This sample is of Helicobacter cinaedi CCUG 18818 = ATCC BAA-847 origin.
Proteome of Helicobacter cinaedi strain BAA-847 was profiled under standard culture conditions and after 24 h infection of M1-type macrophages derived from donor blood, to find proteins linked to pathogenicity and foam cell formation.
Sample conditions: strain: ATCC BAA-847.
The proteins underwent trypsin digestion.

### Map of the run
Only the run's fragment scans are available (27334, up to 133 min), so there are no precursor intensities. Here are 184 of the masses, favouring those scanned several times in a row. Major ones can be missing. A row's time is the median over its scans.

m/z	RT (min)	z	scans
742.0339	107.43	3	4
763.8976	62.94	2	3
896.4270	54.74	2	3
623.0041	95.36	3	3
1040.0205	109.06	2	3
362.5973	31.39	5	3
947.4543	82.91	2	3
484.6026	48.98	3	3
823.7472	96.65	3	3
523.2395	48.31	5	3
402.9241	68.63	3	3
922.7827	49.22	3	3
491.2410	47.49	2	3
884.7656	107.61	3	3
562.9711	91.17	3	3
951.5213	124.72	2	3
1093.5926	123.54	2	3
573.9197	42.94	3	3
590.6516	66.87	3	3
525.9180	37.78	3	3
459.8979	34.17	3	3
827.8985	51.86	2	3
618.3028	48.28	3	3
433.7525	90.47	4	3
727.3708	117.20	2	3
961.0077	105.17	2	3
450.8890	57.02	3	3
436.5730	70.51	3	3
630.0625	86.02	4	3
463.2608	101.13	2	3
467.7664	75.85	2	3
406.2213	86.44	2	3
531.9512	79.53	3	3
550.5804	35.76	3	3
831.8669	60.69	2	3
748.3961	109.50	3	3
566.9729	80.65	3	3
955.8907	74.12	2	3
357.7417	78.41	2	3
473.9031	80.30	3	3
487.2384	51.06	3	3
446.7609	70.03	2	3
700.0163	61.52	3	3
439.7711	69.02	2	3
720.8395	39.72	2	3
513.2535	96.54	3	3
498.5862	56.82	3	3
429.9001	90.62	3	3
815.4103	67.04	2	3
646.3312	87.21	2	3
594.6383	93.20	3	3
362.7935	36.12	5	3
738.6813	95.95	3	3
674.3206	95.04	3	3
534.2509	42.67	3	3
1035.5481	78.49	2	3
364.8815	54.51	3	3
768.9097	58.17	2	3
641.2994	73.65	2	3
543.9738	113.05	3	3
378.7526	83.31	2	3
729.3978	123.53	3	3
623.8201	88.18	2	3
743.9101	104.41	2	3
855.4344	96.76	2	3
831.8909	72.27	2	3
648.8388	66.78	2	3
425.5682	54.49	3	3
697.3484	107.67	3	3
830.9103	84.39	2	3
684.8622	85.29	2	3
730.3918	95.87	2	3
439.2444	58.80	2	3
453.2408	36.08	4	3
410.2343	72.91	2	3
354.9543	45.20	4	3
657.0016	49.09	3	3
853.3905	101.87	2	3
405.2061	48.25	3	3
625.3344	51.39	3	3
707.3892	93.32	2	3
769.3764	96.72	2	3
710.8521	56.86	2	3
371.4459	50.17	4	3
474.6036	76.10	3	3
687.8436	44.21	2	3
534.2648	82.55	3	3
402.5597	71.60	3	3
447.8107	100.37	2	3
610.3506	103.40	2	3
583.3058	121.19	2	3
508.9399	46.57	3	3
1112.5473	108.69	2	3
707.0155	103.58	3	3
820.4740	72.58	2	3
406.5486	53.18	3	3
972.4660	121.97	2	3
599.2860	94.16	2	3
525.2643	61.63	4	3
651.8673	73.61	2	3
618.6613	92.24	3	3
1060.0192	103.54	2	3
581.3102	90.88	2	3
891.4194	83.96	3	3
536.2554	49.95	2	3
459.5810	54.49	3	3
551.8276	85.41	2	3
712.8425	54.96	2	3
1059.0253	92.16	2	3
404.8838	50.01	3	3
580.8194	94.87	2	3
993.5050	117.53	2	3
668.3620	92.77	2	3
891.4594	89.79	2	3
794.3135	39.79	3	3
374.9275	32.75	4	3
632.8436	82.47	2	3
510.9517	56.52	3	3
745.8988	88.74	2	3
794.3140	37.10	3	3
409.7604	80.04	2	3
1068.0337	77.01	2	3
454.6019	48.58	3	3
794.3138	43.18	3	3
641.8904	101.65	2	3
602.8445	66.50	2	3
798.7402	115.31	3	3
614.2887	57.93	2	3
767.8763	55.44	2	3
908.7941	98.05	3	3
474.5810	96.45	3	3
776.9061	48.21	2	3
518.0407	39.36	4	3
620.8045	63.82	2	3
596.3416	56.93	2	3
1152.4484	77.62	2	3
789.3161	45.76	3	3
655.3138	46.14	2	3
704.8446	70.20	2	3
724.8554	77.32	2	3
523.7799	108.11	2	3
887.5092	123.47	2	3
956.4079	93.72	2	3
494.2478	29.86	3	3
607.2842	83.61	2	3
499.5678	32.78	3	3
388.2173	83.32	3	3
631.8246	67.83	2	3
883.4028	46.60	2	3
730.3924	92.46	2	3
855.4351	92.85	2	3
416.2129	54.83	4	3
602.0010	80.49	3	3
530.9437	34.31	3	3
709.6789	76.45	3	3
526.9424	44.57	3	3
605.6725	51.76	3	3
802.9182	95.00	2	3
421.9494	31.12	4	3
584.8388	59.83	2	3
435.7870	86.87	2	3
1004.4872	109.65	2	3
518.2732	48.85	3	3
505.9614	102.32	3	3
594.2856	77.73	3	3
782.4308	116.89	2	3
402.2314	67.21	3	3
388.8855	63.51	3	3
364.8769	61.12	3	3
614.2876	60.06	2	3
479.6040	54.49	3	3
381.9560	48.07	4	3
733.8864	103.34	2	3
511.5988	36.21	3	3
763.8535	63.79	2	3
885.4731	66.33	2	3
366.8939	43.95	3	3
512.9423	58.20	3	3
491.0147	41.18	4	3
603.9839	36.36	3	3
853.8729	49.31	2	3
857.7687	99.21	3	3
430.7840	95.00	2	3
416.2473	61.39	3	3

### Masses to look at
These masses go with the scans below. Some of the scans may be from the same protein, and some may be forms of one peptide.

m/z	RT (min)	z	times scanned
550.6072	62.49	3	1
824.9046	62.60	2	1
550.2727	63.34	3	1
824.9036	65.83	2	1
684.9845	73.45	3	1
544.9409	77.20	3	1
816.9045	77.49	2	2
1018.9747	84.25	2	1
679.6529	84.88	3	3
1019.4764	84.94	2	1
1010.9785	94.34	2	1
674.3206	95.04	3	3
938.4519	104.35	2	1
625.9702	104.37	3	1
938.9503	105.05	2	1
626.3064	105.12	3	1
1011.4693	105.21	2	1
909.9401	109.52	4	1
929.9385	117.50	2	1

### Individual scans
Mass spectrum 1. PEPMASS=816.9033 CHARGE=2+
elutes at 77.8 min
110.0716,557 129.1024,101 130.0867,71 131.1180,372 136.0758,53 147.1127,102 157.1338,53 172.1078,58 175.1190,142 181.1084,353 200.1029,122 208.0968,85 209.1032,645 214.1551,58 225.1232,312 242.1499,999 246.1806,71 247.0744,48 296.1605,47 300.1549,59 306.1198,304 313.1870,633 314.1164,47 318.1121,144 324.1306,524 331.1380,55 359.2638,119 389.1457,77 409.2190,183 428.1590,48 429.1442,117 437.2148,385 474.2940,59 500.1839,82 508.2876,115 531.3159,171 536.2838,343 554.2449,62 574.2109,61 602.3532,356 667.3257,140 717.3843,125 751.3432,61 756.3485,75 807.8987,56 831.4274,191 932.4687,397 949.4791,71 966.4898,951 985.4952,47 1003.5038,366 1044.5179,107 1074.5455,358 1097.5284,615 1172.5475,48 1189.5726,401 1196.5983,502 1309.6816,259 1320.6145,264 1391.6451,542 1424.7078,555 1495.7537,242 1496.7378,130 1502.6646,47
Putative peptide: HADIVMPITTSYER
Posterior probability: 99%
From: Biotin sulfoxide reductase (bisC, A0AAI8MPH3)
Fragment matches:
110.0716,H immonium
136.0758,Y immonium
175.1190,y1
181.1084,a2
209.1032,b2
300.1549,int(ADI)
306.1198,b3-H2O
324.1306,b3
409.2190,a4
437.2148,b4
508.2876,a5
536.2838,b5
667.3257,b6
756.3485,y6
807.8987,prec-H2O(2+)
966.4898,y8
1097.5284,y9
1196.5983,y10
1309.6816,y11
1424.7078,y12
1495.7537,y13

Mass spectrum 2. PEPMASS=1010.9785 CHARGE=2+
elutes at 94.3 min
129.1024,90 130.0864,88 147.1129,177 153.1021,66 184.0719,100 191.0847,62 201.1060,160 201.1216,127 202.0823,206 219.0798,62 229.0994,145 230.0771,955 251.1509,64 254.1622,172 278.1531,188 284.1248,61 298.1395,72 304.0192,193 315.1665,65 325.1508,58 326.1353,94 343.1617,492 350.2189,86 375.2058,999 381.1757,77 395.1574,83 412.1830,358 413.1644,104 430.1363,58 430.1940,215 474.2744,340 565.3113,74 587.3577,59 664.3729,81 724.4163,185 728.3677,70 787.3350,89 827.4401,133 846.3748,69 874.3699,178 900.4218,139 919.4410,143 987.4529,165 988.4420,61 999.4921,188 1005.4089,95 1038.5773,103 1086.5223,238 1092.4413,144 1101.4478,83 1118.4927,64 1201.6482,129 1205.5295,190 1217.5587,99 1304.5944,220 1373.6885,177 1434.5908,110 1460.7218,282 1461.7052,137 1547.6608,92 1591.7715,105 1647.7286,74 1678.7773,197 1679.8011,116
Putative peptide: NDISMSGDYSNLHIVPMK
Posterior probability: 99%
From: Biotin sulfoxide reductase (bisC, A0AAI8MPH3)
Fragment matches:
129.1024,y1-H2O
130.0864,y1-NH3
147.1129,y1
191.0847,int(SM-CO)
201.1060,int(PM-CO)
201.1216,int(IS)
202.0823,a2
219.0798,int(SM)
229.0994,int(PM)
230.0771,b2
251.1509,int(LH)
278.1531,y2
315.1665,a3
325.1508,b3-H2O
326.1353,b3-NH3
343.1617,b3
350.2189,int(HIV)
375.2058,y3
412.1830,b4-H2O
413.1644,b4-NH3
430.1940,b4
474.2744,y4
587.3577,y5
724.4163,y6
1038.5773,y9
1201.6482,y10
1373.6885,y12
1434.5908,b13
1460.7218,y13
1591.7715,y14

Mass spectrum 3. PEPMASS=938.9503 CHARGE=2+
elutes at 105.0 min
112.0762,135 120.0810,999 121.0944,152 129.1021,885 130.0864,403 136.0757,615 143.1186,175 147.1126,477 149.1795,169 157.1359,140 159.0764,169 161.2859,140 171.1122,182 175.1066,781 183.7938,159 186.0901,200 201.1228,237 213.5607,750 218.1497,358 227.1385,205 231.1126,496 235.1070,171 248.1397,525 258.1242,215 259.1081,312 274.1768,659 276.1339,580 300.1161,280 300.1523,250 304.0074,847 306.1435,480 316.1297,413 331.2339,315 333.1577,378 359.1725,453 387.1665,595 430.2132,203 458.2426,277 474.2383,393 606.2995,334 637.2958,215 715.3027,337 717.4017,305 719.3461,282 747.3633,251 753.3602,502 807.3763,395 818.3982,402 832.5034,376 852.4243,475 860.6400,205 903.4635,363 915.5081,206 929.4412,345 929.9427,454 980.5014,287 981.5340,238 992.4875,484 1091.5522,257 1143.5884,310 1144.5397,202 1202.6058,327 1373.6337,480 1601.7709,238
Putative peptide: QFGAVDDYKVFC[Carbamidomethyl]DLAK at M+1
Posterior probability: 99%
From: Biotin sulfoxide reductase (bisC, A0AAI8MPH3)
Fragment matches:
120.0810,F immonium
129.1021,y1-H2O
130.0864,y1-NH3
136.0757,Y immonium
143.1186,int(AV-CO)
147.1126,y1
171.1122,int(AV)
201.1228,y2-NH3
218.1497,y2
248.1397,a2
258.1242,b2-H2O
259.1081,b2-NH3
276.1339,b2
316.1297,b3-NH3
331.2339,y3
333.1577,b3
387.1665,b4-NH3
715.3027,b7-H2O
753.3602,y6
852.4243,y7
929.4412,prec-H2O(2+)
929.9427,prec-NH3(2+)
1143.5884,y9
1373.6337,y11

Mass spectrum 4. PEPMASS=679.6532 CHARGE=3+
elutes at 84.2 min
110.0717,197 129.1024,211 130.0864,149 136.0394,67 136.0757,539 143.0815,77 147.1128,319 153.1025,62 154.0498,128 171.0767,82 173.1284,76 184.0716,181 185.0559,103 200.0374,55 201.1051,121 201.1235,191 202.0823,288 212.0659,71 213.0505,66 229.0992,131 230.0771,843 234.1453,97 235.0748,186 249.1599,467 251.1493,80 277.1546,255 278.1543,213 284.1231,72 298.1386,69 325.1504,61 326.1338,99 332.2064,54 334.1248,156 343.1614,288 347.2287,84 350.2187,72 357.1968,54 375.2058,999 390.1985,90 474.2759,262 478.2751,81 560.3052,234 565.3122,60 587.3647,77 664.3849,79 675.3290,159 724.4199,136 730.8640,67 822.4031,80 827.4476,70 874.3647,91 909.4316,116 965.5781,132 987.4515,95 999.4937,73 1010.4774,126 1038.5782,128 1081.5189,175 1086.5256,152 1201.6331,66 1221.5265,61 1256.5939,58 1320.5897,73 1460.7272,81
Against scan 2, the neutral mass is about 16.00 Da heavier. The peaks in common include that scan's y2, y3, y4, y5, y6, y9, y10 and y13.
Putative peptide: NDISM[Oxidation]SGDYSNLHIVPMK
Posterior probability: 99%
From: Biotin sulfoxide reductase (bisC, A0AAI8MPH3)
Fragment matches:
110.0717,H immonium
129.1024,y1-H2O
130.0864,y1-NH3
136.0757,Y immonium
147.1128,y1
173.1284,int(IS-CO)
201.1051,int(PM-CO)
201.1235,int(IS)
202.0823,a2
212.0659,b2-H2O
213.0505,b2-NH3
229.0992,int(PM)
230.0771,b2
235.0748,int(SM[Oxidation])
251.1493,int(LH)
278.1543,y2
325.1504,b3-H2O
326.1338,b3-NH3
343.1614,b3
350.2187,int(HIV)
357.1968,y3-H2O
375.2058,y3
474.2759,y4
478.2751,int(NLHI)
587.3647,y5
724.4199,y6
730.8640,y13(2+)
1038.5782,y9
1201.6331,y10
1460.7272,y13

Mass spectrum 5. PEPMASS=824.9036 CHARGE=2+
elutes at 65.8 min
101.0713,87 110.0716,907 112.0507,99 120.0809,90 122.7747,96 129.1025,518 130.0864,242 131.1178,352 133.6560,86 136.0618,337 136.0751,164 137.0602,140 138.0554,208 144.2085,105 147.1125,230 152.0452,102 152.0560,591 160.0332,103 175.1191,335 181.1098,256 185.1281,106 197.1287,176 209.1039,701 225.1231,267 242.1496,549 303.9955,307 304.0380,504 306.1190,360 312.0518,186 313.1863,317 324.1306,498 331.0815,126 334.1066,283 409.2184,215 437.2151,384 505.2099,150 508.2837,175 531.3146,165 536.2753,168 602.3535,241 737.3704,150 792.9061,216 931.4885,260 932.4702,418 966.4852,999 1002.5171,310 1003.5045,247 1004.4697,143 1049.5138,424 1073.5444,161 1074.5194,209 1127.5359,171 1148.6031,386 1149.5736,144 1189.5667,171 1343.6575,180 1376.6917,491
Against scan 1, this peptide measures about 16.00 Da heavier. Shared peaks include scan 1's b2, b3, b4, y1 and y8.
Putative peptide: HADIVM[Oxidation]PITTSYER
Posterior probability: 90%
From: Biotin sulfoxide reductase (bisC, A0AAI8MPH3)
Fragment matches:
110.0716,H immonium
136.0751,Y immonium
175.1191,y1
181.1098,a2
209.1039,b2
306.1190,b3-H2O
324.1306,b3
409.2184,a4
437.2151,b4
792.9061,prec-CH4SO(2+)
966.4852,y8
1148.6031,y10-CH4SO

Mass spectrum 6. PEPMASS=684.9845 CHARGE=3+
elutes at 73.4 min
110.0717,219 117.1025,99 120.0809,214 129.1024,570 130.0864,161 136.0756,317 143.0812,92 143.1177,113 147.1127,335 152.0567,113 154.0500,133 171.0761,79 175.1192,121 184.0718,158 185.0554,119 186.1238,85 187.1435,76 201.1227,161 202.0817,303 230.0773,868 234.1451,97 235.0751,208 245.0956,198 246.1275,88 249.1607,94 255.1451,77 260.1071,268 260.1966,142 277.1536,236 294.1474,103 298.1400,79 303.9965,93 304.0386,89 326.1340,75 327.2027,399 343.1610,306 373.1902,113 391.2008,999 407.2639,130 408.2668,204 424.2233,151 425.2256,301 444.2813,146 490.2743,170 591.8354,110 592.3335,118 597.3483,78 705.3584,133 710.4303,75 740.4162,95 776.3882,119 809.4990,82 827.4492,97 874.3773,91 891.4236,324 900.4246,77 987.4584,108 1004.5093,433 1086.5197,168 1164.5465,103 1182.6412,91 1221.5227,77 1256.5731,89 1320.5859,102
Relative to scan 4, this peptide measures about 15.99 Da heavier. Recurring here: scan 4's b2, b3 and y1. Moved by the same mass: scan 4's y2 to 294.1474, y3 to 391.2008, y4 to 490.2743, y6 to 740.4162.
Putative peptide: NDISM[Oxidation]SGDYSNLHIVPM[Oxidation]K
Posterior probability: 90%
From: Biotin sulfoxide reductase (bisC, A0AAI8MPH3)
Fragment matches:
110.0717,H immonium
129.1024,y1-H2O
130.0864,y1-NH3
136.0756,Y immonium
147.1127,y1
202.0817,a2
230.0773,b2
294.1474,y2
326.1340,b3-NH3
327.2027,y3-CH4SO
343.1610,b3
373.1902,y3-H2O
391.2008,y3
490.2743,y4
740.4162,y6

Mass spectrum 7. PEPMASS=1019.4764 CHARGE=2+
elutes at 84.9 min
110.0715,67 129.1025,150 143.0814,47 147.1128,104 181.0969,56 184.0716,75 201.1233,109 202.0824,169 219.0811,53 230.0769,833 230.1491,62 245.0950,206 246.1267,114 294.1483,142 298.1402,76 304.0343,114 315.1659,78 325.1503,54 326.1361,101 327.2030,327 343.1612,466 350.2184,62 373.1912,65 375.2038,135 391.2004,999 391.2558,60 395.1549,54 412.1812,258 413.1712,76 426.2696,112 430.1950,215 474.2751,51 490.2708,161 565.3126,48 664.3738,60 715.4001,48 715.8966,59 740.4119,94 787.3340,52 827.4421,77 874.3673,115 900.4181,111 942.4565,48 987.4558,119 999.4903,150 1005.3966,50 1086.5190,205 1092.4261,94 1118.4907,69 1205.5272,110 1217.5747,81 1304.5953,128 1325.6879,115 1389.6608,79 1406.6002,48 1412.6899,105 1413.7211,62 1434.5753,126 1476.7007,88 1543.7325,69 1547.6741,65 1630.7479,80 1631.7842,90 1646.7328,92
Putative peptide: NDISMSGDYSNLHIVPM[Oxidation]K at M+1
Posterior probability: 99%
From: Biotin sulfoxide reductase (bisC, A0AAI8MPH3)
Fragment matches:
110.0715,H immonium
129.1025,y1-H2O
147.1128,y1
201.1233,int(IS)
202.0824,a2
219.0811,int(SM)
230.0769,b2
230.1491,y2-CH4SO
245.0950,int(PM[Oxidation])
294.1483,y2
315.1659,a3
325.1503,b3-H2O
326.1361,b3-NH3
327.2030,y3-CH4SO
343.1612,b3
350.2184,int(HIV)
373.1912,y3-H2O
391.2004,y3
412.1812,b4-H2O
413.1712,b4-NH3
426.2696,y4-CH4SO
430.1950,b4
490.2708,y4
740.4119,y6
1325.6879,y12-CH4SO
1389.6608,y12
1406.6002,a13
1434.5753,b13
1476.7007,y13
1547.6741,b14
1646.7328,b15

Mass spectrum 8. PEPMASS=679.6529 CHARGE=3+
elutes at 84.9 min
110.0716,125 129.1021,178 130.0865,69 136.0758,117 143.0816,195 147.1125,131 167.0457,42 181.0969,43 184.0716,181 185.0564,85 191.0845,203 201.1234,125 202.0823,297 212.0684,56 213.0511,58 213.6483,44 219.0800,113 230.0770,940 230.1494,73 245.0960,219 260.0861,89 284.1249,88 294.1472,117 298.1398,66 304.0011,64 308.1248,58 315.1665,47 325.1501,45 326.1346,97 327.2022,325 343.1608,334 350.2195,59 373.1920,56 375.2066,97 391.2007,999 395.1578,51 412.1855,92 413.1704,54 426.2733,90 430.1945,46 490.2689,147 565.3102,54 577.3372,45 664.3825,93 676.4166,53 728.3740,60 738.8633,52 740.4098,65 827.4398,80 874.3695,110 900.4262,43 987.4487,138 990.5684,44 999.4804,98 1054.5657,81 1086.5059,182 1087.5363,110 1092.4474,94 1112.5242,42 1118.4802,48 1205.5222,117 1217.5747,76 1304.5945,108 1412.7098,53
The same precursor as scan 4. A modification may sit on another residue here, which would move the fragments between the two sites. The peaks in common include that scan's b2, b3 and y1.
Putative peptide: NDISMSGDYSNLHIVPM[Oxidation]K
Posterior probability: 99%
From: Biotin sulfoxide reductase (bisC, A0AAI8MPH3)
Fragment matches:
110.0716,H immonium
129.1021,y1-H2O
130.0865,y1-NH3
136.0758,Y immonium
147.1125,y1
191.0845,int(SM-CO)
201.1234,int(IS)
202.0823,a2
212.0684,b2-H2O
213.0511,b2-NH3
219.0800,int(SM)
230.0770,b2
230.1494,y2-CH4SO
245.0960,int(PM[Oxidation])
260.0861,int(SGD)
294.1472,y2
315.1665,a3
325.1501,b3-H2O
326.1346,b3-NH3
327.2022,y3-CH4SO
343.1608,b3
350.2195,int(HIV)
373.1920,y3-H2O
391.2007,y3
412.1855,b4-H2O
413.1704,b4-NH3
426.2733,y4-CH4SO
430.1945,b4
490.2689,y4
676.4166,y6-CH4SO
738.8633,y13(2+)
740.4098,y6
990.5684,y9-CH4SO
1054.5657,y9
1412.7098,y13-CH4SO

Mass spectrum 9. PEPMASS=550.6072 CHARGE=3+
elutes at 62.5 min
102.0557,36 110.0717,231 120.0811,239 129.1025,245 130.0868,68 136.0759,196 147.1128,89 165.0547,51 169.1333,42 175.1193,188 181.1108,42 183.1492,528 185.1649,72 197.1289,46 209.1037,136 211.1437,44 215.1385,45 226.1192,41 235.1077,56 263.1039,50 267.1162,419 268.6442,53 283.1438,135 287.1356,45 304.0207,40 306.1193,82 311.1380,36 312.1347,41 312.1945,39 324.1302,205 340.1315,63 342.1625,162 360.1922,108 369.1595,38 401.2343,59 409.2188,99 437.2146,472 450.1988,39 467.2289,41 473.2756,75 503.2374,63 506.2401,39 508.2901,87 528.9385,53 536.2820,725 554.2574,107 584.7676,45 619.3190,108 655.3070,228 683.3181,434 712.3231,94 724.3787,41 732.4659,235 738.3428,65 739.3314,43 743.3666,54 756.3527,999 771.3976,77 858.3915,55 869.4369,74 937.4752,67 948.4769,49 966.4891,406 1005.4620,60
Putative peptide: HADIVM[Oxidation]PITTSYER at M+1
Posterior probability: 99%
From: Biotin sulfoxide reductase (bisC, A0AAI8MPH3)
Fragment matches:
102.0557,E immonium
110.0717,H immonium
136.0759,Y immonium
175.1193,y1
181.1108,a2
183.1492,int(PI-CO)
197.1289,int(IT-H2O)
209.1037,b2
211.1437,int(PI)
215.1385,int(IT)
268.6442,b5(2+)
287.1356,y2-NH3
306.1193,b3-H2O
312.1945,int(PIT)
324.1302,b3
342.1625,b6(2+)
409.2188,a4
437.2146,b4
450.1988,y3-NH3
467.2289,y3
508.2901,a5
528.9385,prec-CH4SO(3+)
536.2820,b5
554.2574,y4
619.3190,b6-CH4SO
655.3070,y5
683.3181,b6
738.3428,y6-H2O
739.3314,y6-NH3
756.3527,y6
869.4369,y7
948.4769,y8-H2O
966.4891,y8

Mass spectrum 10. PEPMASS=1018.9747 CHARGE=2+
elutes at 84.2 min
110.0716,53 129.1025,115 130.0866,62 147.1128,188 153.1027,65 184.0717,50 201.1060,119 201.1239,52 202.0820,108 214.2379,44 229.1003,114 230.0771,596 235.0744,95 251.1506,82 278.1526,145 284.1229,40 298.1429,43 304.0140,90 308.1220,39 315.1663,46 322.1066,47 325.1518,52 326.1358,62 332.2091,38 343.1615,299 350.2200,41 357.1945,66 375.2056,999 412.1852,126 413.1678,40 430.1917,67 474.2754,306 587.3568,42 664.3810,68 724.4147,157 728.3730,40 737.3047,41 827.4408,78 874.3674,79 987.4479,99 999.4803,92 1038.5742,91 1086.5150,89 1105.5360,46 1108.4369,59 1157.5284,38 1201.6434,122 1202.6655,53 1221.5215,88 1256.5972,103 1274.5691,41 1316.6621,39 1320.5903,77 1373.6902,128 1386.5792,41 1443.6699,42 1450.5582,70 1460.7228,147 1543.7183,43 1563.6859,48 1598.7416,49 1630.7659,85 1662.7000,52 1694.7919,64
Same neutral mass as scan 8, at another charge. A modification may sit on another residue here, which would move the fragments between the two sites. The peaks in common include that scan's b2, b3, b4 and y1.
Putative peptide: NDISM[Oxidation]SGDYSNLHIVPMK
Posterior probability: 99%
From: Biotin sulfoxide reductase (bisC, A0AAI8MPH3)
Fragment matches:
110.0716,H immonium
129.1025,y1-H2O
130.0866,y1-NH3
147.1128,y1
201.1060,int(PM-CO)
201.1239,int(IS)
202.0820,a2
229.1003,int(PM)
230.0771,b2
235.0744,int(SM[Oxidation])
251.1506,int(LH)
278.1526,y2
315.1663,a3
322.1066,int(SM[Oxidation]S)
325.1518,b3-H2O
326.1358,b3-NH3
343.1615,b3
350.2200,int(HIV)
357.1945,y3-H2O
375.2056,y3
412.1852,b4-H2O
413.1678,b4-NH3
430.1917,b4
474.2754,y4
587.3568,y5
724.4147,y6
1038.5742,y9
1201.6434,y10
1316.6621,y11
1373.6902,y12
1460.7228,y13
1563.6859,b14
1598.7416,b15-CH4SO
1694.7919,y15

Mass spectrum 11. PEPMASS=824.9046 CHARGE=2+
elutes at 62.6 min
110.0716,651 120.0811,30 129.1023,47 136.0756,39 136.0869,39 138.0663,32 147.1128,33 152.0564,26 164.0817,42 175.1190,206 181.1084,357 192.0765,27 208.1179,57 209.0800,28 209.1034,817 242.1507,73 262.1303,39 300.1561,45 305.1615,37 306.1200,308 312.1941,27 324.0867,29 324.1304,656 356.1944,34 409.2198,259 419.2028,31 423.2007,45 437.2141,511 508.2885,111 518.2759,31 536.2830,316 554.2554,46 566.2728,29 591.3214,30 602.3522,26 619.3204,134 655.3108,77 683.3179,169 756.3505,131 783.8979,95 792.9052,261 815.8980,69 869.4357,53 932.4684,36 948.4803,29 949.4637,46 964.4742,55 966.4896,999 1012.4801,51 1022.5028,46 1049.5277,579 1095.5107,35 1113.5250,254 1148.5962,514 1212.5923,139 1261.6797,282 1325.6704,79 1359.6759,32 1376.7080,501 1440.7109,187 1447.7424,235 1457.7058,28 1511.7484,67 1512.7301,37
The same precursor as scan 5, but 3 min earlier. The peaks in common include scan 5's b2, b3, b4, y1 and y8.
Putative peptide: HADIVM[Oxidation]PITTSYER
Posterior probability: 99%
From: Biotin sulfoxide reductase (bisC, A0AAI8MPH3)
Fragment matches:
110.0716,H immonium
136.0756,Y immonium
175.1190,y1
181.1084,a2
209.1034,b2
300.1561,int(ADI)
306.1200,b3-H2O
312.1941,int(PIT)
324.1304,b3
409.2198,a4
419.2028,b4-H2O
437.2141,b4
508.2885,a5
518.2759,b5-H2O
536.2830,b5
554.2554,y4
619.3204,b6-CH4SO
655.3108,y5
683.3179,b6
756.3505,y6
792.9052,prec-CH4SO(2+)
815.8980,prec-H2O(2+)
869.4357,y7
948.4803,y8-H2O
949.4637,y8-NH3
966.4896,y8
1049.5277,y9-CH4SO
1095.5107,y9-H2O
1113.5250,y9
1148.5962,y10-CH4SO
1212.5923,y10
1261.6797,y11-CH4SO
1325.6704,y11
1376.7080,y12-CH4SO
1440.7109,y12
1447.7424,y13-CH4SO
1511.7484,y13

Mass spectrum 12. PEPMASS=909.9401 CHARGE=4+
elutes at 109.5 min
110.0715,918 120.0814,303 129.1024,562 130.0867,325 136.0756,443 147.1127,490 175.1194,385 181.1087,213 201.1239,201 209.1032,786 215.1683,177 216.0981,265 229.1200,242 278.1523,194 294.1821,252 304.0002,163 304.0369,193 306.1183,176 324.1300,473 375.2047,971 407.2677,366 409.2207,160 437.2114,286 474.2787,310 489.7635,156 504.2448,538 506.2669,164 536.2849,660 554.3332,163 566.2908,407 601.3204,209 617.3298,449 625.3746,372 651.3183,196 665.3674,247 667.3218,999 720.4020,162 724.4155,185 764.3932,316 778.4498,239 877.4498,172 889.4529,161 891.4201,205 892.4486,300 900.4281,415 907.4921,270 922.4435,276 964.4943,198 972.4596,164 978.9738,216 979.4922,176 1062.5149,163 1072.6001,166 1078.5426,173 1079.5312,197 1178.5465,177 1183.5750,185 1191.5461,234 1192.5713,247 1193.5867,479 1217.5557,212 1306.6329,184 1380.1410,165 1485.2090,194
Putative peptide: HADIVMPITTSYERNDISMSGDYSNLHIVPMK at M+2
Posterior probability: 95%
From: Biotin sulfoxide reductase (bisC, A0AAI8MPH3)
Fragment matches:
110.0715,H immonium
129.1024,y1-H2O
130.0867,y1-NH3
136.0756,Y immonium
147.1127,y1
181.1087,a2
201.1239,int(IS)
209.1032,b2
229.1200,int(DI)
278.1523,y2
294.1821,y5(2+)
306.1183,b3-H2O
324.1300,b3
375.2047,y3
409.2207,a4
437.2114,b4
474.2787,y4
489.7635,b9(2+)
536.2849,b5
601.3204,y10(2+)
667.3218,b6
724.4155,y6
877.4498,b8
922.4435,b16(2+)
978.9738,b17(2+)
1217.5557,b22(2+)

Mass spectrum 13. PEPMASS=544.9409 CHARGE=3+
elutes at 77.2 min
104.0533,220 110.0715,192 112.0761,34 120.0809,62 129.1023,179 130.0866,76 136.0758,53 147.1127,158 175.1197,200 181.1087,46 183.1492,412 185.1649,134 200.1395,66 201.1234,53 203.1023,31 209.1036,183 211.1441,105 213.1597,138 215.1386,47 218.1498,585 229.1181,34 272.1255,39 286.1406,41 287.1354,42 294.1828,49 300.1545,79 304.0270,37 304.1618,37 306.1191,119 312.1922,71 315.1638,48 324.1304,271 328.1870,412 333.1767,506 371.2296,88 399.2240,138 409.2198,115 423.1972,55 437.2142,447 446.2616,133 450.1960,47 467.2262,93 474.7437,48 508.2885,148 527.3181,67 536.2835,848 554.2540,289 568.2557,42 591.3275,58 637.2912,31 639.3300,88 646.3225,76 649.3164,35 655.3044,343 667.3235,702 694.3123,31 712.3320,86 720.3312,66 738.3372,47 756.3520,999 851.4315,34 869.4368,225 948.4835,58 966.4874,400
The same neutral mass as scan 1, at another charge. Recurring here: that scan's b2, b3, b4, b5, b6, y1, y6 and y8.
Putative peptide: HADIVMPITTSYER
Posterior probability: 99%
From: Biotin sulfoxide reductase (bisC, A0AAI8MPH3)
Fragment matches:
104.0533,M immonium
110.0715,H immonium
136.0758,Y immonium
175.1197,y1
181.1087,a2
183.1492,int(PI-CO)
185.1649,int(IV-CO)
201.1234,int(DI-CO)
203.1023,int(TT)
209.1036,b2
211.1441,int(PI)
213.1597,int(IV)
215.1386,int(IT)
229.1181,int(DI)
287.1354,y2-NH3
294.1828,int(PIT-H2O)
300.1545,int(ADI)
304.1618,y2
306.1191,b3-H2O
312.1922,int(PIT)
324.1304,b3
328.1870,int(DIV)
399.2240,int(ADIV)
409.2198,a4
437.2142,b4
450.1960,y3-NH3
467.2262,y3
474.7437,y8-H2O(2+)
508.2885,a5
536.2835,b5
554.2540,y4
637.2912,y5-H2O
639.3300,a6
649.3164,b6-H2O
655.3044,y5
667.3235,b6
738.3372,y6-H2O
756.3520,y6
851.4315,y7-H2O
869.4368,y7
948.4835,y8-H2O
966.4874,y8

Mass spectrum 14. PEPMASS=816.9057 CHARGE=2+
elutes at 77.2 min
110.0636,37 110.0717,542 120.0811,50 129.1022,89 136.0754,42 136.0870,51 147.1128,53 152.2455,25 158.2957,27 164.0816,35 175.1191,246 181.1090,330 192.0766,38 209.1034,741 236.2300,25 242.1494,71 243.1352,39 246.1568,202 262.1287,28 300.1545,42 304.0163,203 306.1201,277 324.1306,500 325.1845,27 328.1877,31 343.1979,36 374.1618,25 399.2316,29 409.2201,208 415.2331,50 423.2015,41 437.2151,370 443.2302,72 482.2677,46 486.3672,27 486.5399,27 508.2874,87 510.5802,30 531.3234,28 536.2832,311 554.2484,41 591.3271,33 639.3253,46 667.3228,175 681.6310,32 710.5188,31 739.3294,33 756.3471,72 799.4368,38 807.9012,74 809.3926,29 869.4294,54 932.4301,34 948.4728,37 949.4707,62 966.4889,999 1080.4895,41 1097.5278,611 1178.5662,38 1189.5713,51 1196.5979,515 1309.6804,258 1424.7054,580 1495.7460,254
The same neutral mass as scan 13, in a different charge state and at about the same time. Recurring here: scan 13's b3, b4, b5, b6, y1, y6, y7 and y8.
Putative peptide: HADIVMPITTSYER
Posterior probability: 99%
From: Biotin sulfoxide reductase (bisC, A0AAI8MPH3)
Fragment matches:
110.0717,H immonium
136.0754,Y immonium
175.1191,y1
181.1090,a2
209.1034,b2
300.1545,int(ADI)
306.1201,b3-H2O
324.1306,b3
328.1877,int(DIV)
409.2201,a4
437.2151,b4
443.2302,int(MPIT)
508.2874,a5
536.2832,b5
639.3253,a6
667.3228,b6
739.3294,y6-NH3
756.3471,y6
807.9012,prec-H2O(2+)
869.4294,y7
948.4728,y8-H2O
949.4707,y8-NH3
966.4889,y8
1097.5278,y9
1196.5979,y10
1309.6804,y11
1424.7054,y12
1495.7460,y13

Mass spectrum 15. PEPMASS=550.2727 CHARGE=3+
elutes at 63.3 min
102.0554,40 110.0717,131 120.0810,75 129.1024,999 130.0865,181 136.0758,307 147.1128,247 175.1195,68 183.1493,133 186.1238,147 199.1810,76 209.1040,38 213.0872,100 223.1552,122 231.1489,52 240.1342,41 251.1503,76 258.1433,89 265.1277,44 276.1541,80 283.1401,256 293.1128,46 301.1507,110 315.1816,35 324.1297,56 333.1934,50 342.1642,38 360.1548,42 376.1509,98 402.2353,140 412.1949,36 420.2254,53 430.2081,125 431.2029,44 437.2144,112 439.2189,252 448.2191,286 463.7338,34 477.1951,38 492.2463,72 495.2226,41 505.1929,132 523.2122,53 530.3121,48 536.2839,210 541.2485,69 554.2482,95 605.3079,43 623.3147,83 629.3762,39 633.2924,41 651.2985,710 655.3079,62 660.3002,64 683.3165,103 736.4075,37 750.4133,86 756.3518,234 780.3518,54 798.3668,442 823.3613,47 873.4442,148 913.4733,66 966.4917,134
Same neutral mass as scan 11, in a different charge state. Shared peaks include that scan's b3, b4, b5, b6, y1, y5, y6 and y8.
Putative peptide: HADIVM[Oxidation]PITTSYER
Posterior probability: 99%
From: Biotin sulfoxide reductase (bisC, A0AAI8MPH3)
Fragment matches:
102.0554,E immonium
110.0717,H immonium
136.0758,Y immonium
175.1195,y1
209.1040,b2
324.1297,b3
342.1642,b6(2+)
437.2144,b4
536.2839,b5
655.3079,y5
683.3165,b6
756.3518,y6
966.4917,y8

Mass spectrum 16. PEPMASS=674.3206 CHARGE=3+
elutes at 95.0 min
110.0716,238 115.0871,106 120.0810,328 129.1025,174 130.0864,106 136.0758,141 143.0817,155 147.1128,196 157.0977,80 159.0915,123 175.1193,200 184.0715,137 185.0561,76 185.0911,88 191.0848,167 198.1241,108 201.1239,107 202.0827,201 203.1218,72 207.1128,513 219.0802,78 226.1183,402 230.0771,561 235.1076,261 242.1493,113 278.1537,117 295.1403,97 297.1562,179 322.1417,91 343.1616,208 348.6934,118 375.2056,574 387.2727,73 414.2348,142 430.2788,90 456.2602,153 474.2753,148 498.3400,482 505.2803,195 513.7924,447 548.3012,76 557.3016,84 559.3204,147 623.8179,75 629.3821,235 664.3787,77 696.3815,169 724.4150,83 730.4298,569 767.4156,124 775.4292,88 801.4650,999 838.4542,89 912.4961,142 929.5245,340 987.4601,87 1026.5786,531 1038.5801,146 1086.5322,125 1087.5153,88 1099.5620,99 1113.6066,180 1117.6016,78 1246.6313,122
Same neutral mass as scan 2, at another charge. The peaks in common include scan 2's b2, b3, y1, y2, y3, y4, y6 and y9.
Putative peptide: NDISMSGDYSNLHIVPMK
Posterior probability: 90%
From: Biotin sulfoxide reductase (bisC, A0AAI8MPH3)
Fragment matches:
110.0716,H immonium
129.1025,y1-H2O
130.0864,y1-NH3
136.0758,Y immonium
147.1128,y1
202.0827,a2
230.0771,b2
278.1537,y2
343.1616,b3
375.2056,y3
474.2753,y4
724.4150,y6
1038.5801,y9

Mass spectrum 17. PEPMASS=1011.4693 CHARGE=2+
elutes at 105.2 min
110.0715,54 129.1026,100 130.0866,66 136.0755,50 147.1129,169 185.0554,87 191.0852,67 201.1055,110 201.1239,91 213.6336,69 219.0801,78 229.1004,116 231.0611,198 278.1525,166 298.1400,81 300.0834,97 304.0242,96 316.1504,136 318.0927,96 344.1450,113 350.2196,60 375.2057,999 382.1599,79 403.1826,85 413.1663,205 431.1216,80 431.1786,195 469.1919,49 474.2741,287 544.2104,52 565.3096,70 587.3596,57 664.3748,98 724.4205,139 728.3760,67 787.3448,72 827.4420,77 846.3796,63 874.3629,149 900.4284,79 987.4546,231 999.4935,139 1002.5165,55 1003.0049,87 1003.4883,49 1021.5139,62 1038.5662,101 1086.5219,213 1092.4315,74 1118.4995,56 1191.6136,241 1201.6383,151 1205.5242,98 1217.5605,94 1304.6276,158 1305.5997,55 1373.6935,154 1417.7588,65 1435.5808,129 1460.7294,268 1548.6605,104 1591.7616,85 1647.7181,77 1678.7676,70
Relative to scan 2, this peptide measures about 0.98 Da heavier. Shared peaks include scan 2's y4, y5, y6, y9, y10, y12, y13 and y14. Shifted by that mass: that scan's b2 to 231.0611, b3 to 344.1450, b4 to 431.1786, b13 to 1435.5808.
Putative peptide: N[Deamidated]DISMSGDYSNLHIVPMK
Posterior probability: 98%
From: Biotin sulfoxide reductase (bisC, A0AAI8MPH3)
Fragment matches:
110.0715,H immonium
129.1026,y1-H2O
130.0866,y1-NH3
136.0755,Y immonium
147.1129,y1
191.0852,int(SM-CO)
201.1055,int(PM-CO)
201.1239,int(IS)
219.0801,int(SM)
229.1004,int(PM)
231.0611,b2
278.1525,y2
316.1504,a3
344.1450,b3
350.2196,int(HIV)
375.2057,y3
403.1826,a4
413.1663,b4-H2O
431.1786,b4
474.2741,y4
544.2104,b5-H2O
587.3596,y5
724.4205,y6
1038.5662,y9
1201.6383,y10
1373.6935,y12
1435.5808,b13
1460.7294,y13
1548.6605,b14
1591.7616,y14
1647.7181,b15

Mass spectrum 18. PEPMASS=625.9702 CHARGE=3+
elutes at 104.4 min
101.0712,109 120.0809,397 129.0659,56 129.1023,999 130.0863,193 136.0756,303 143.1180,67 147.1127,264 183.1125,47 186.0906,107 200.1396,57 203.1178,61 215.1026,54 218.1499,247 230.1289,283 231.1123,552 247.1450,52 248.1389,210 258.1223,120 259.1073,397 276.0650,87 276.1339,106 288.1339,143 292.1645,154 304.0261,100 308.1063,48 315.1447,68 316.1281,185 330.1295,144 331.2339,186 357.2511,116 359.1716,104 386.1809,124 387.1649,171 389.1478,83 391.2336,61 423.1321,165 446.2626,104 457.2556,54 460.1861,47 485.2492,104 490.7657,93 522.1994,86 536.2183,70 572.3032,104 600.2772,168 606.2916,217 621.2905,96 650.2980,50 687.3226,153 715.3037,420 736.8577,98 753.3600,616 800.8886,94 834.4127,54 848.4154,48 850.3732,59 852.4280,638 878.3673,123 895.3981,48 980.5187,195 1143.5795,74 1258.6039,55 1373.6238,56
Putative peptide: QFGAVDDYKVFC[Carbamidomethyl]DLAK
Posterior probability: 99%
From: Biotin sulfoxide reductase (bisC, A0AAI8MPH3)
Fragment matches:
101.0712,a1
120.0809,F immonium
129.0659,int(GA)
129.1023,y1-H2O
130.0863,y1-NH3
136.0756,Y immonium
147.1127,y1
200.1396,y2-H2O
215.1026,int(VD)
218.1499,y2
247.1450,int(VF)
248.1389,a2
258.1223,b2-H2O
259.1073,b2-NH3
276.0650,int(C[Carbamidomethyl]D)
276.1339,b2
292.1645,int(YK)
308.1063,int(FC[Carbamidomethyl])
315.1447,b3-H2O
316.1281,b3-NH3
330.1295,int(VDD)
331.2339,y3
386.1809,b4-H2O
387.1649,b4-NH3
389.1478,int(C[Carbamidomethyl]DL)
391.2336,int(YKV)
423.1321,int(FC[Carbamidomethyl]D)
446.2626,y4
460.1861,int(C[Carbamidomethyl]DLA)
485.2492,b5-H2O
490.7657,y8(2+)
522.1994,int(VFC[Carbamidomethyl]D)
536.2183,int(FC[Carbamidomethyl]DL)
600.2772,b6-H2O
606.2916,y5
621.2905,y10-NH3(2+)
687.3226,y11(2+)
715.3037,b7-H2O
736.8577,y12(2+)
753.3600,y6
800.8886,y14(2+)
834.4127,y7-H2O
852.4280,y7
878.3673,b8-H2O
980.5187,y8
1143.5795,y9
1258.6039,y10

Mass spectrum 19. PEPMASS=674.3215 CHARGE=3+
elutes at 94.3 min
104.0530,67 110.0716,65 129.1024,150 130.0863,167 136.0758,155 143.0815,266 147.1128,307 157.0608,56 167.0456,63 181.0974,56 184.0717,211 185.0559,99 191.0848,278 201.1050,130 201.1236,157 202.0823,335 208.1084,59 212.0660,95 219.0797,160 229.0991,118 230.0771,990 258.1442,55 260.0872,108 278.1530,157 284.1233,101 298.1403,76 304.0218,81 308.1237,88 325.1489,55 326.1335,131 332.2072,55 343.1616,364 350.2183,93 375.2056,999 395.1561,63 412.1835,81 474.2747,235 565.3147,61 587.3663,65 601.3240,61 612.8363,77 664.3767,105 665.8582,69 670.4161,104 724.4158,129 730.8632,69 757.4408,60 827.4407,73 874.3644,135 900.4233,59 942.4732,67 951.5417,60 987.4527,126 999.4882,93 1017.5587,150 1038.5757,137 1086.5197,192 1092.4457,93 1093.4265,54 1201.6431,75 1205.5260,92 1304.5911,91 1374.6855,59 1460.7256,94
Same neutral mass as scan 2, in a different charge state and at about the same time. Recurring here: scan 2's y1, y2, y3, y4, y6, y9, y10 and y13.
Putative peptide: NDISMSGDYSNLHIVPMK
Posterior probability: 99%
From: Biotin sulfoxide reductase (bisC, A0AAI8MPH3)
Fragment matches:
104.0530,M immonium
110.0716,H immonium
129.1024,y1-H2O
130.0863,y1-NH3
136.0758,Y immonium
147.1128,y1
191.0848,int(SM-CO)
201.1050,int(PM-CO)
201.1236,int(IS)
202.0823,a2
212.0660,b2-H2O
219.0797,int(SM)
229.0991,int(PM)
230.0771,b2
260.0872,int(SGD)
278.1530,y2
325.1489,b3-H2O
326.1335,b3-NH3
343.1616,b3
350.2183,int(HIV)
375.2056,y3
412.1835,b4-H2O
474.2747,y4
601.3240,y10(2+)
724.4158,y6
730.8632,y13(2+)
951.5417,y8
1038.5757,y9
1201.6431,y10
1460.7256,y13

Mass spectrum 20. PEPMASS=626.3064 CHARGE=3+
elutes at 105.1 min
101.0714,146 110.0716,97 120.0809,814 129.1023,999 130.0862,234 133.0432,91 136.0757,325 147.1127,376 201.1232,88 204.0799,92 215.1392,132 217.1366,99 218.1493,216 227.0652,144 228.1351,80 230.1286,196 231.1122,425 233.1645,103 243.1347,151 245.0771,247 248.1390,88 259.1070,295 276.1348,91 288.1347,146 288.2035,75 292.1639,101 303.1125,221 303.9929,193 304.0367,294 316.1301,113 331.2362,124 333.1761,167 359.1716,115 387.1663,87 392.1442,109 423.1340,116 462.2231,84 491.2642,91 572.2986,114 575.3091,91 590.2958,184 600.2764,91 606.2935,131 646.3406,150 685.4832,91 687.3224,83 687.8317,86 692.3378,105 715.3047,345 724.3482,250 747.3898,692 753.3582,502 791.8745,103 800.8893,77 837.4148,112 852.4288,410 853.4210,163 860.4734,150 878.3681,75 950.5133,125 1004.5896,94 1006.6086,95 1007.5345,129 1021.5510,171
Putative peptide: QFGAVDDYKVFC[Carbamidomethyl]DLAK at M+1
Posterior probability: 99%
From: Biotin sulfoxide reductase (bisC, A0AAI8MPH3)
Fragment matches:
101.0714,a1
120.0809,F immonium
129.1023,y1-H2O
130.0862,y1-NH3
133.0432,C(cam) immonium
136.0757,Y immonium
147.1127,y1
201.1232,y2-NH3
218.1493,y2
228.1351,int(GAV)
248.1390,a2
259.1070,b2-NH3
276.1348,b2
292.1639,int(YK)
316.1301,b3-NH3
331.2362,y3
387.1663,b4-NH3
423.1340,int(FC[Carbamidomethyl]D)
572.2986,y9(2+)
600.2764,b6-H2O
606.2935,y5
687.3224,y11(2+)
715.3047,b7-H2O
753.3582,y6
791.8745,y14-H2O(2+)
800.8893,y14(2+)
852.4288,y7
878.3681,b8-H2O

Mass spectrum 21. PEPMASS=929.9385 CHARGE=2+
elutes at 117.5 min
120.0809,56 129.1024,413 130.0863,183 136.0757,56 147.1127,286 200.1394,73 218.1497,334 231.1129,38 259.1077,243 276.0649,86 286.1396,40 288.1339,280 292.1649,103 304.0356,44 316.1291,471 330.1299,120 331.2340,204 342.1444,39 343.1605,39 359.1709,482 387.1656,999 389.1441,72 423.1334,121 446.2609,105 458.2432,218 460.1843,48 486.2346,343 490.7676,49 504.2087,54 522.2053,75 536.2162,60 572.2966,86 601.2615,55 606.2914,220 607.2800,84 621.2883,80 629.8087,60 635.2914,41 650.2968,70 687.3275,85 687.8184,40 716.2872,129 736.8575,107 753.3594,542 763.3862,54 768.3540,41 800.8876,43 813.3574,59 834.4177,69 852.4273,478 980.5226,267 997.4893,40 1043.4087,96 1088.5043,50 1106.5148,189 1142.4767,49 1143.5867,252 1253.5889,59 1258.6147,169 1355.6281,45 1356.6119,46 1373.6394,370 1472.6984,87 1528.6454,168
Compared with scan 18, this peptide measures about 17.03 Da lighter. Recurring here: scan 18's y7, y8, y8(2+), y9, y10, y11(2+), y12(2+) and y14(2+). Shifted by that mass: scan 18's b2 to 259.1077.
Putative peptide: [Gln->pyro-Glu]-QFGAVDDYKVFC[Carbamidomethyl]DLAK
Posterior probability: 99%
From: Biotin sulfoxide reductase (bisC, A0AAI8MPH3)
Fragment matches:
120.0809,F immonium
129.1024,y1-H2O
130.0863,y1-NH3
136.0757,Y immonium
147.1127,y1
200.1394,y2-H2O
218.1497,y2
231.1129,a2
259.1077,b2
276.0649,int(C[Carbamidomethyl]D)
286.1396,int(AVD)
288.1339,a3
292.1649,int(YK)
316.1291,b3
330.1299,int(VDD)
331.2340,y3
343.1605,int(GAVD)
359.1709,a4
387.1656,b4
423.1334,int(FC[Carbamidomethyl]D)
446.2609,y4
458.2432,a5
460.1843,int(C[Carbamidomethyl]DLA)
486.2346,b5
490.7676,y8(2+)
522.2053,int(VFC[Carbamidomethyl]D)
536.2162,int(FC[Carbamidomethyl]DL)
572.2966,y9(2+)
601.2615,b6
606.2914,y5
629.8087,y10(2+)
687.3275,y11(2+)
716.2872,b7
736.8575,y12(2+)
753.3594,y6
800.8876,y14(2+)
834.4177,y7-H2O
852.4273,y7
980.5226,y8
1088.5043,b10-H2O
1106.5148,b10
1143.5867,y9
1253.5889,b11
1258.6147,y10
1355.6281,y11-H2O
1356.6119,y11-NH3
1373.6394,y11
1472.6984,y12
1528.6454,b13

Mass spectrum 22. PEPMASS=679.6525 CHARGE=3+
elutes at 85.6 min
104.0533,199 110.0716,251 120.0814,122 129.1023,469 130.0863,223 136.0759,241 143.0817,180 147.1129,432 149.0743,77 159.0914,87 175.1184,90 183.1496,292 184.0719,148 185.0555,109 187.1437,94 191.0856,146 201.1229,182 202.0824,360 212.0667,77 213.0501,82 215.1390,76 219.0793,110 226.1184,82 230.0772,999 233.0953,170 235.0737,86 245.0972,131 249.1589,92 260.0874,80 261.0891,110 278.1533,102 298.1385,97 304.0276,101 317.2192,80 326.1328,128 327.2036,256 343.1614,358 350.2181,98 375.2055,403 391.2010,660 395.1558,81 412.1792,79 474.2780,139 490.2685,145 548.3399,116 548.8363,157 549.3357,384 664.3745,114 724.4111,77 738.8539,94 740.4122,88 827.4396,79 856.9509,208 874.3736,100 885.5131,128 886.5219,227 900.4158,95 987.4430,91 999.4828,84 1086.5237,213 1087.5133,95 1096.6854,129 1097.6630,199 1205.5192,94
Same neutral mass as scan 10, at another charge. A modification may sit on another residue here, which would move the fragments between the two sites. The peaks in common include that scan's b2, b3 and y1.
Putative peptide: NDISMSGDYSNLHIVPM[Oxidation]K
Posterior probability: 50%
Other possibilities: NDISM[Oxidation]SGDYSNLHIVPMK (confidence 35%)
Localization is not certain.
From: Biotin sulfoxide reductase (bisC, A0AAI8MPH3)
Fragment matches, taking the likeliest candidate:
104.0533,M immonium
110.0716,H immonium
129.1023,y1-H2O
130.0863,y1-NH3
136.0759,Y immonium
147.1129,y1
202.0824,a2
212.0667,b2-H2O
213.0501,b2-NH3
230.0772,b2
260.0874,int(SGD)
326.1328,b3-NH3
327.2036,y3-CH4SO
343.1614,b3
350.2181,int(HIV)
391.2010,y3
412.1792,b4-H2O
490.2685,y4
738.8539,y13(2+)
740.4122,y6

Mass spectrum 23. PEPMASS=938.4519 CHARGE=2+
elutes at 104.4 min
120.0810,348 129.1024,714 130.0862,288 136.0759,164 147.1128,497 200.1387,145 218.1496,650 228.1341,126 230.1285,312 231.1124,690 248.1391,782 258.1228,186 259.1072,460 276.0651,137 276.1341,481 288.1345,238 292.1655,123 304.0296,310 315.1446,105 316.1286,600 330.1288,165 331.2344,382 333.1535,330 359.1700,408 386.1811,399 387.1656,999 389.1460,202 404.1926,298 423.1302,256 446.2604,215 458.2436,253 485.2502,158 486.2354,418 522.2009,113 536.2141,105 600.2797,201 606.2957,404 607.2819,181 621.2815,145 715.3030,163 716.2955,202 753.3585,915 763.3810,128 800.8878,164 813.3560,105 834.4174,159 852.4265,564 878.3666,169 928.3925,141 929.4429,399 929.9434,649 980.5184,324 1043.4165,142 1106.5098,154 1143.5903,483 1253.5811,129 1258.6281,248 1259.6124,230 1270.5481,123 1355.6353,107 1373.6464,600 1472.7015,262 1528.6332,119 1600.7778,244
The same neutral mass as scan 18, in a different charge state and at about the same time. Shared peaks include that scan's y4, y5, y6, y7, y8, y9, y10 and y14(2+).
Putative peptide: QFGAVDDYKVFC[Carbamidomethyl]DLAK
Posterior probability: 99%
From: Biotin sulfoxide reductase (bisC, A0AAI8MPH3)
Fragment matches:
120.0810,F immonium
129.1024,y1-H2O
130.0862,y1-NH3
136.0759,Y immonium
147.1128,y1
200.1387,y2-H2O
218.1496,y2
228.1341,int(GAV)
248.1391,a2
258.1228,b2-H2O
259.1072,b2-NH3
276.0651,int(C[Carbamidomethyl]D)
276.1341,b2
292.1655,int(YK)
315.1446,b3-H2O
316.1286,b3-NH3
330.1288,int(VDD)
331.2344,y3
333.1535,b3
386.1811,b4-H2O
387.1656,b4-NH3
389.1460,int(C[Carbamidomethyl]DL)
404.1926,b4
423.1302,int(FC[Carbamidomethyl]D)
446.2604,y4
485.2502,b5-H2O
486.2354,b5-NH3
522.2009,int(VFC[Carbamidomethyl]D)
536.2141,int(FC[Carbamidomethyl]DL)
600.2797,b6-H2O
606.2957,y5
715.3030,b7-H2O
716.2955,b7-NH3
753.3585,y6
800.8878,y14(2+)
834.4174,y7-H2O
852.4265,y7
878.3666,b8-H2O
929.4429,prec-H2O(2+)
929.9434,prec-NH3(2+)
980.5184,y8
1106.5098,b10-NH3
1143.5903,y9
1253.5811,b11-NH3
1258.6281,y10
1355.6353,y11-H2O
1373.6464,y11
1472.7015,y12
1528.6332,b13-NH3
1600.7778,y14

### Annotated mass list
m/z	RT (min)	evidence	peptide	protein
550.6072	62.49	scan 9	HADIVM[Oxidation]PITTSYER at M+1	bisC
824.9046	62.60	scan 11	HADIVM[Oxidation]PITTSYER	bisC
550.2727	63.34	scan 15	HADIVM[Oxidation]PITTSYER	bisC
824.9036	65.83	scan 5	HADIVM[Oxidation]PITTSYER	bisC
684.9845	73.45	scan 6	NDISM[Oxidation]SGDYSNLHIVPM[Oxidation]K	bisC
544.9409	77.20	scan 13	HADIVMPITTSYER	bisC
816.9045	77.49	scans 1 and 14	HADIVMPITTSYER	bisC
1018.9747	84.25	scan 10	NDISM[Oxidation]SGDYSNLHIVPMK	bisC
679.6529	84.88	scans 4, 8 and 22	NDISM[Oxidation]SGDYSNLHIVPMK	bisC
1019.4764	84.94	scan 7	NDISMSGDYSNLHIVPM[Oxidation]K at M+1	bisC
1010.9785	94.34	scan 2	NDISMSGDYSNLHIVPMK	bisC
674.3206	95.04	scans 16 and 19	NDISMSGDYSNLHIVPMK	bisC
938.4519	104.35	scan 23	QFGAVDDYKVFC[Carbamidomethyl]DLAK	bisC
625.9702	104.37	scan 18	QFGAVDDYKVFC[Carbamidomethyl]DLAK	bisC
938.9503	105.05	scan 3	QFGAVDDYKVFC[Carbamidomethyl]DLAK at M+1	bisC
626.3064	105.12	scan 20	QFGAVDDYKVFC[Carbamidomethyl]DLAK at M+1	bisC
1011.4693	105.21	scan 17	N[Deamidated]DISMSGDYSNLHIVPMK	bisC
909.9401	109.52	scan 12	HADIVMPITTSYERNDISMSGDYSNLHIVPMK at M+2	bisC
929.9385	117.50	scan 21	[Gln->pyro-Glu]-QFGAVDDYKVFC[Carbamidomethyl]DLAK	bisC

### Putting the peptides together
- Scans 1, 2, 3, 4, 5, 6, 7, 8, 9, 10, 11, 12, 13, 14, 15, 16, 17, 18, 19, 20, 21, 22 and 23: 4 peptides of Biotin sulfoxide reductase (bisC, A0AAI8MPH3). These scans cover residues 514-545 and 551-566 of its 828 residues.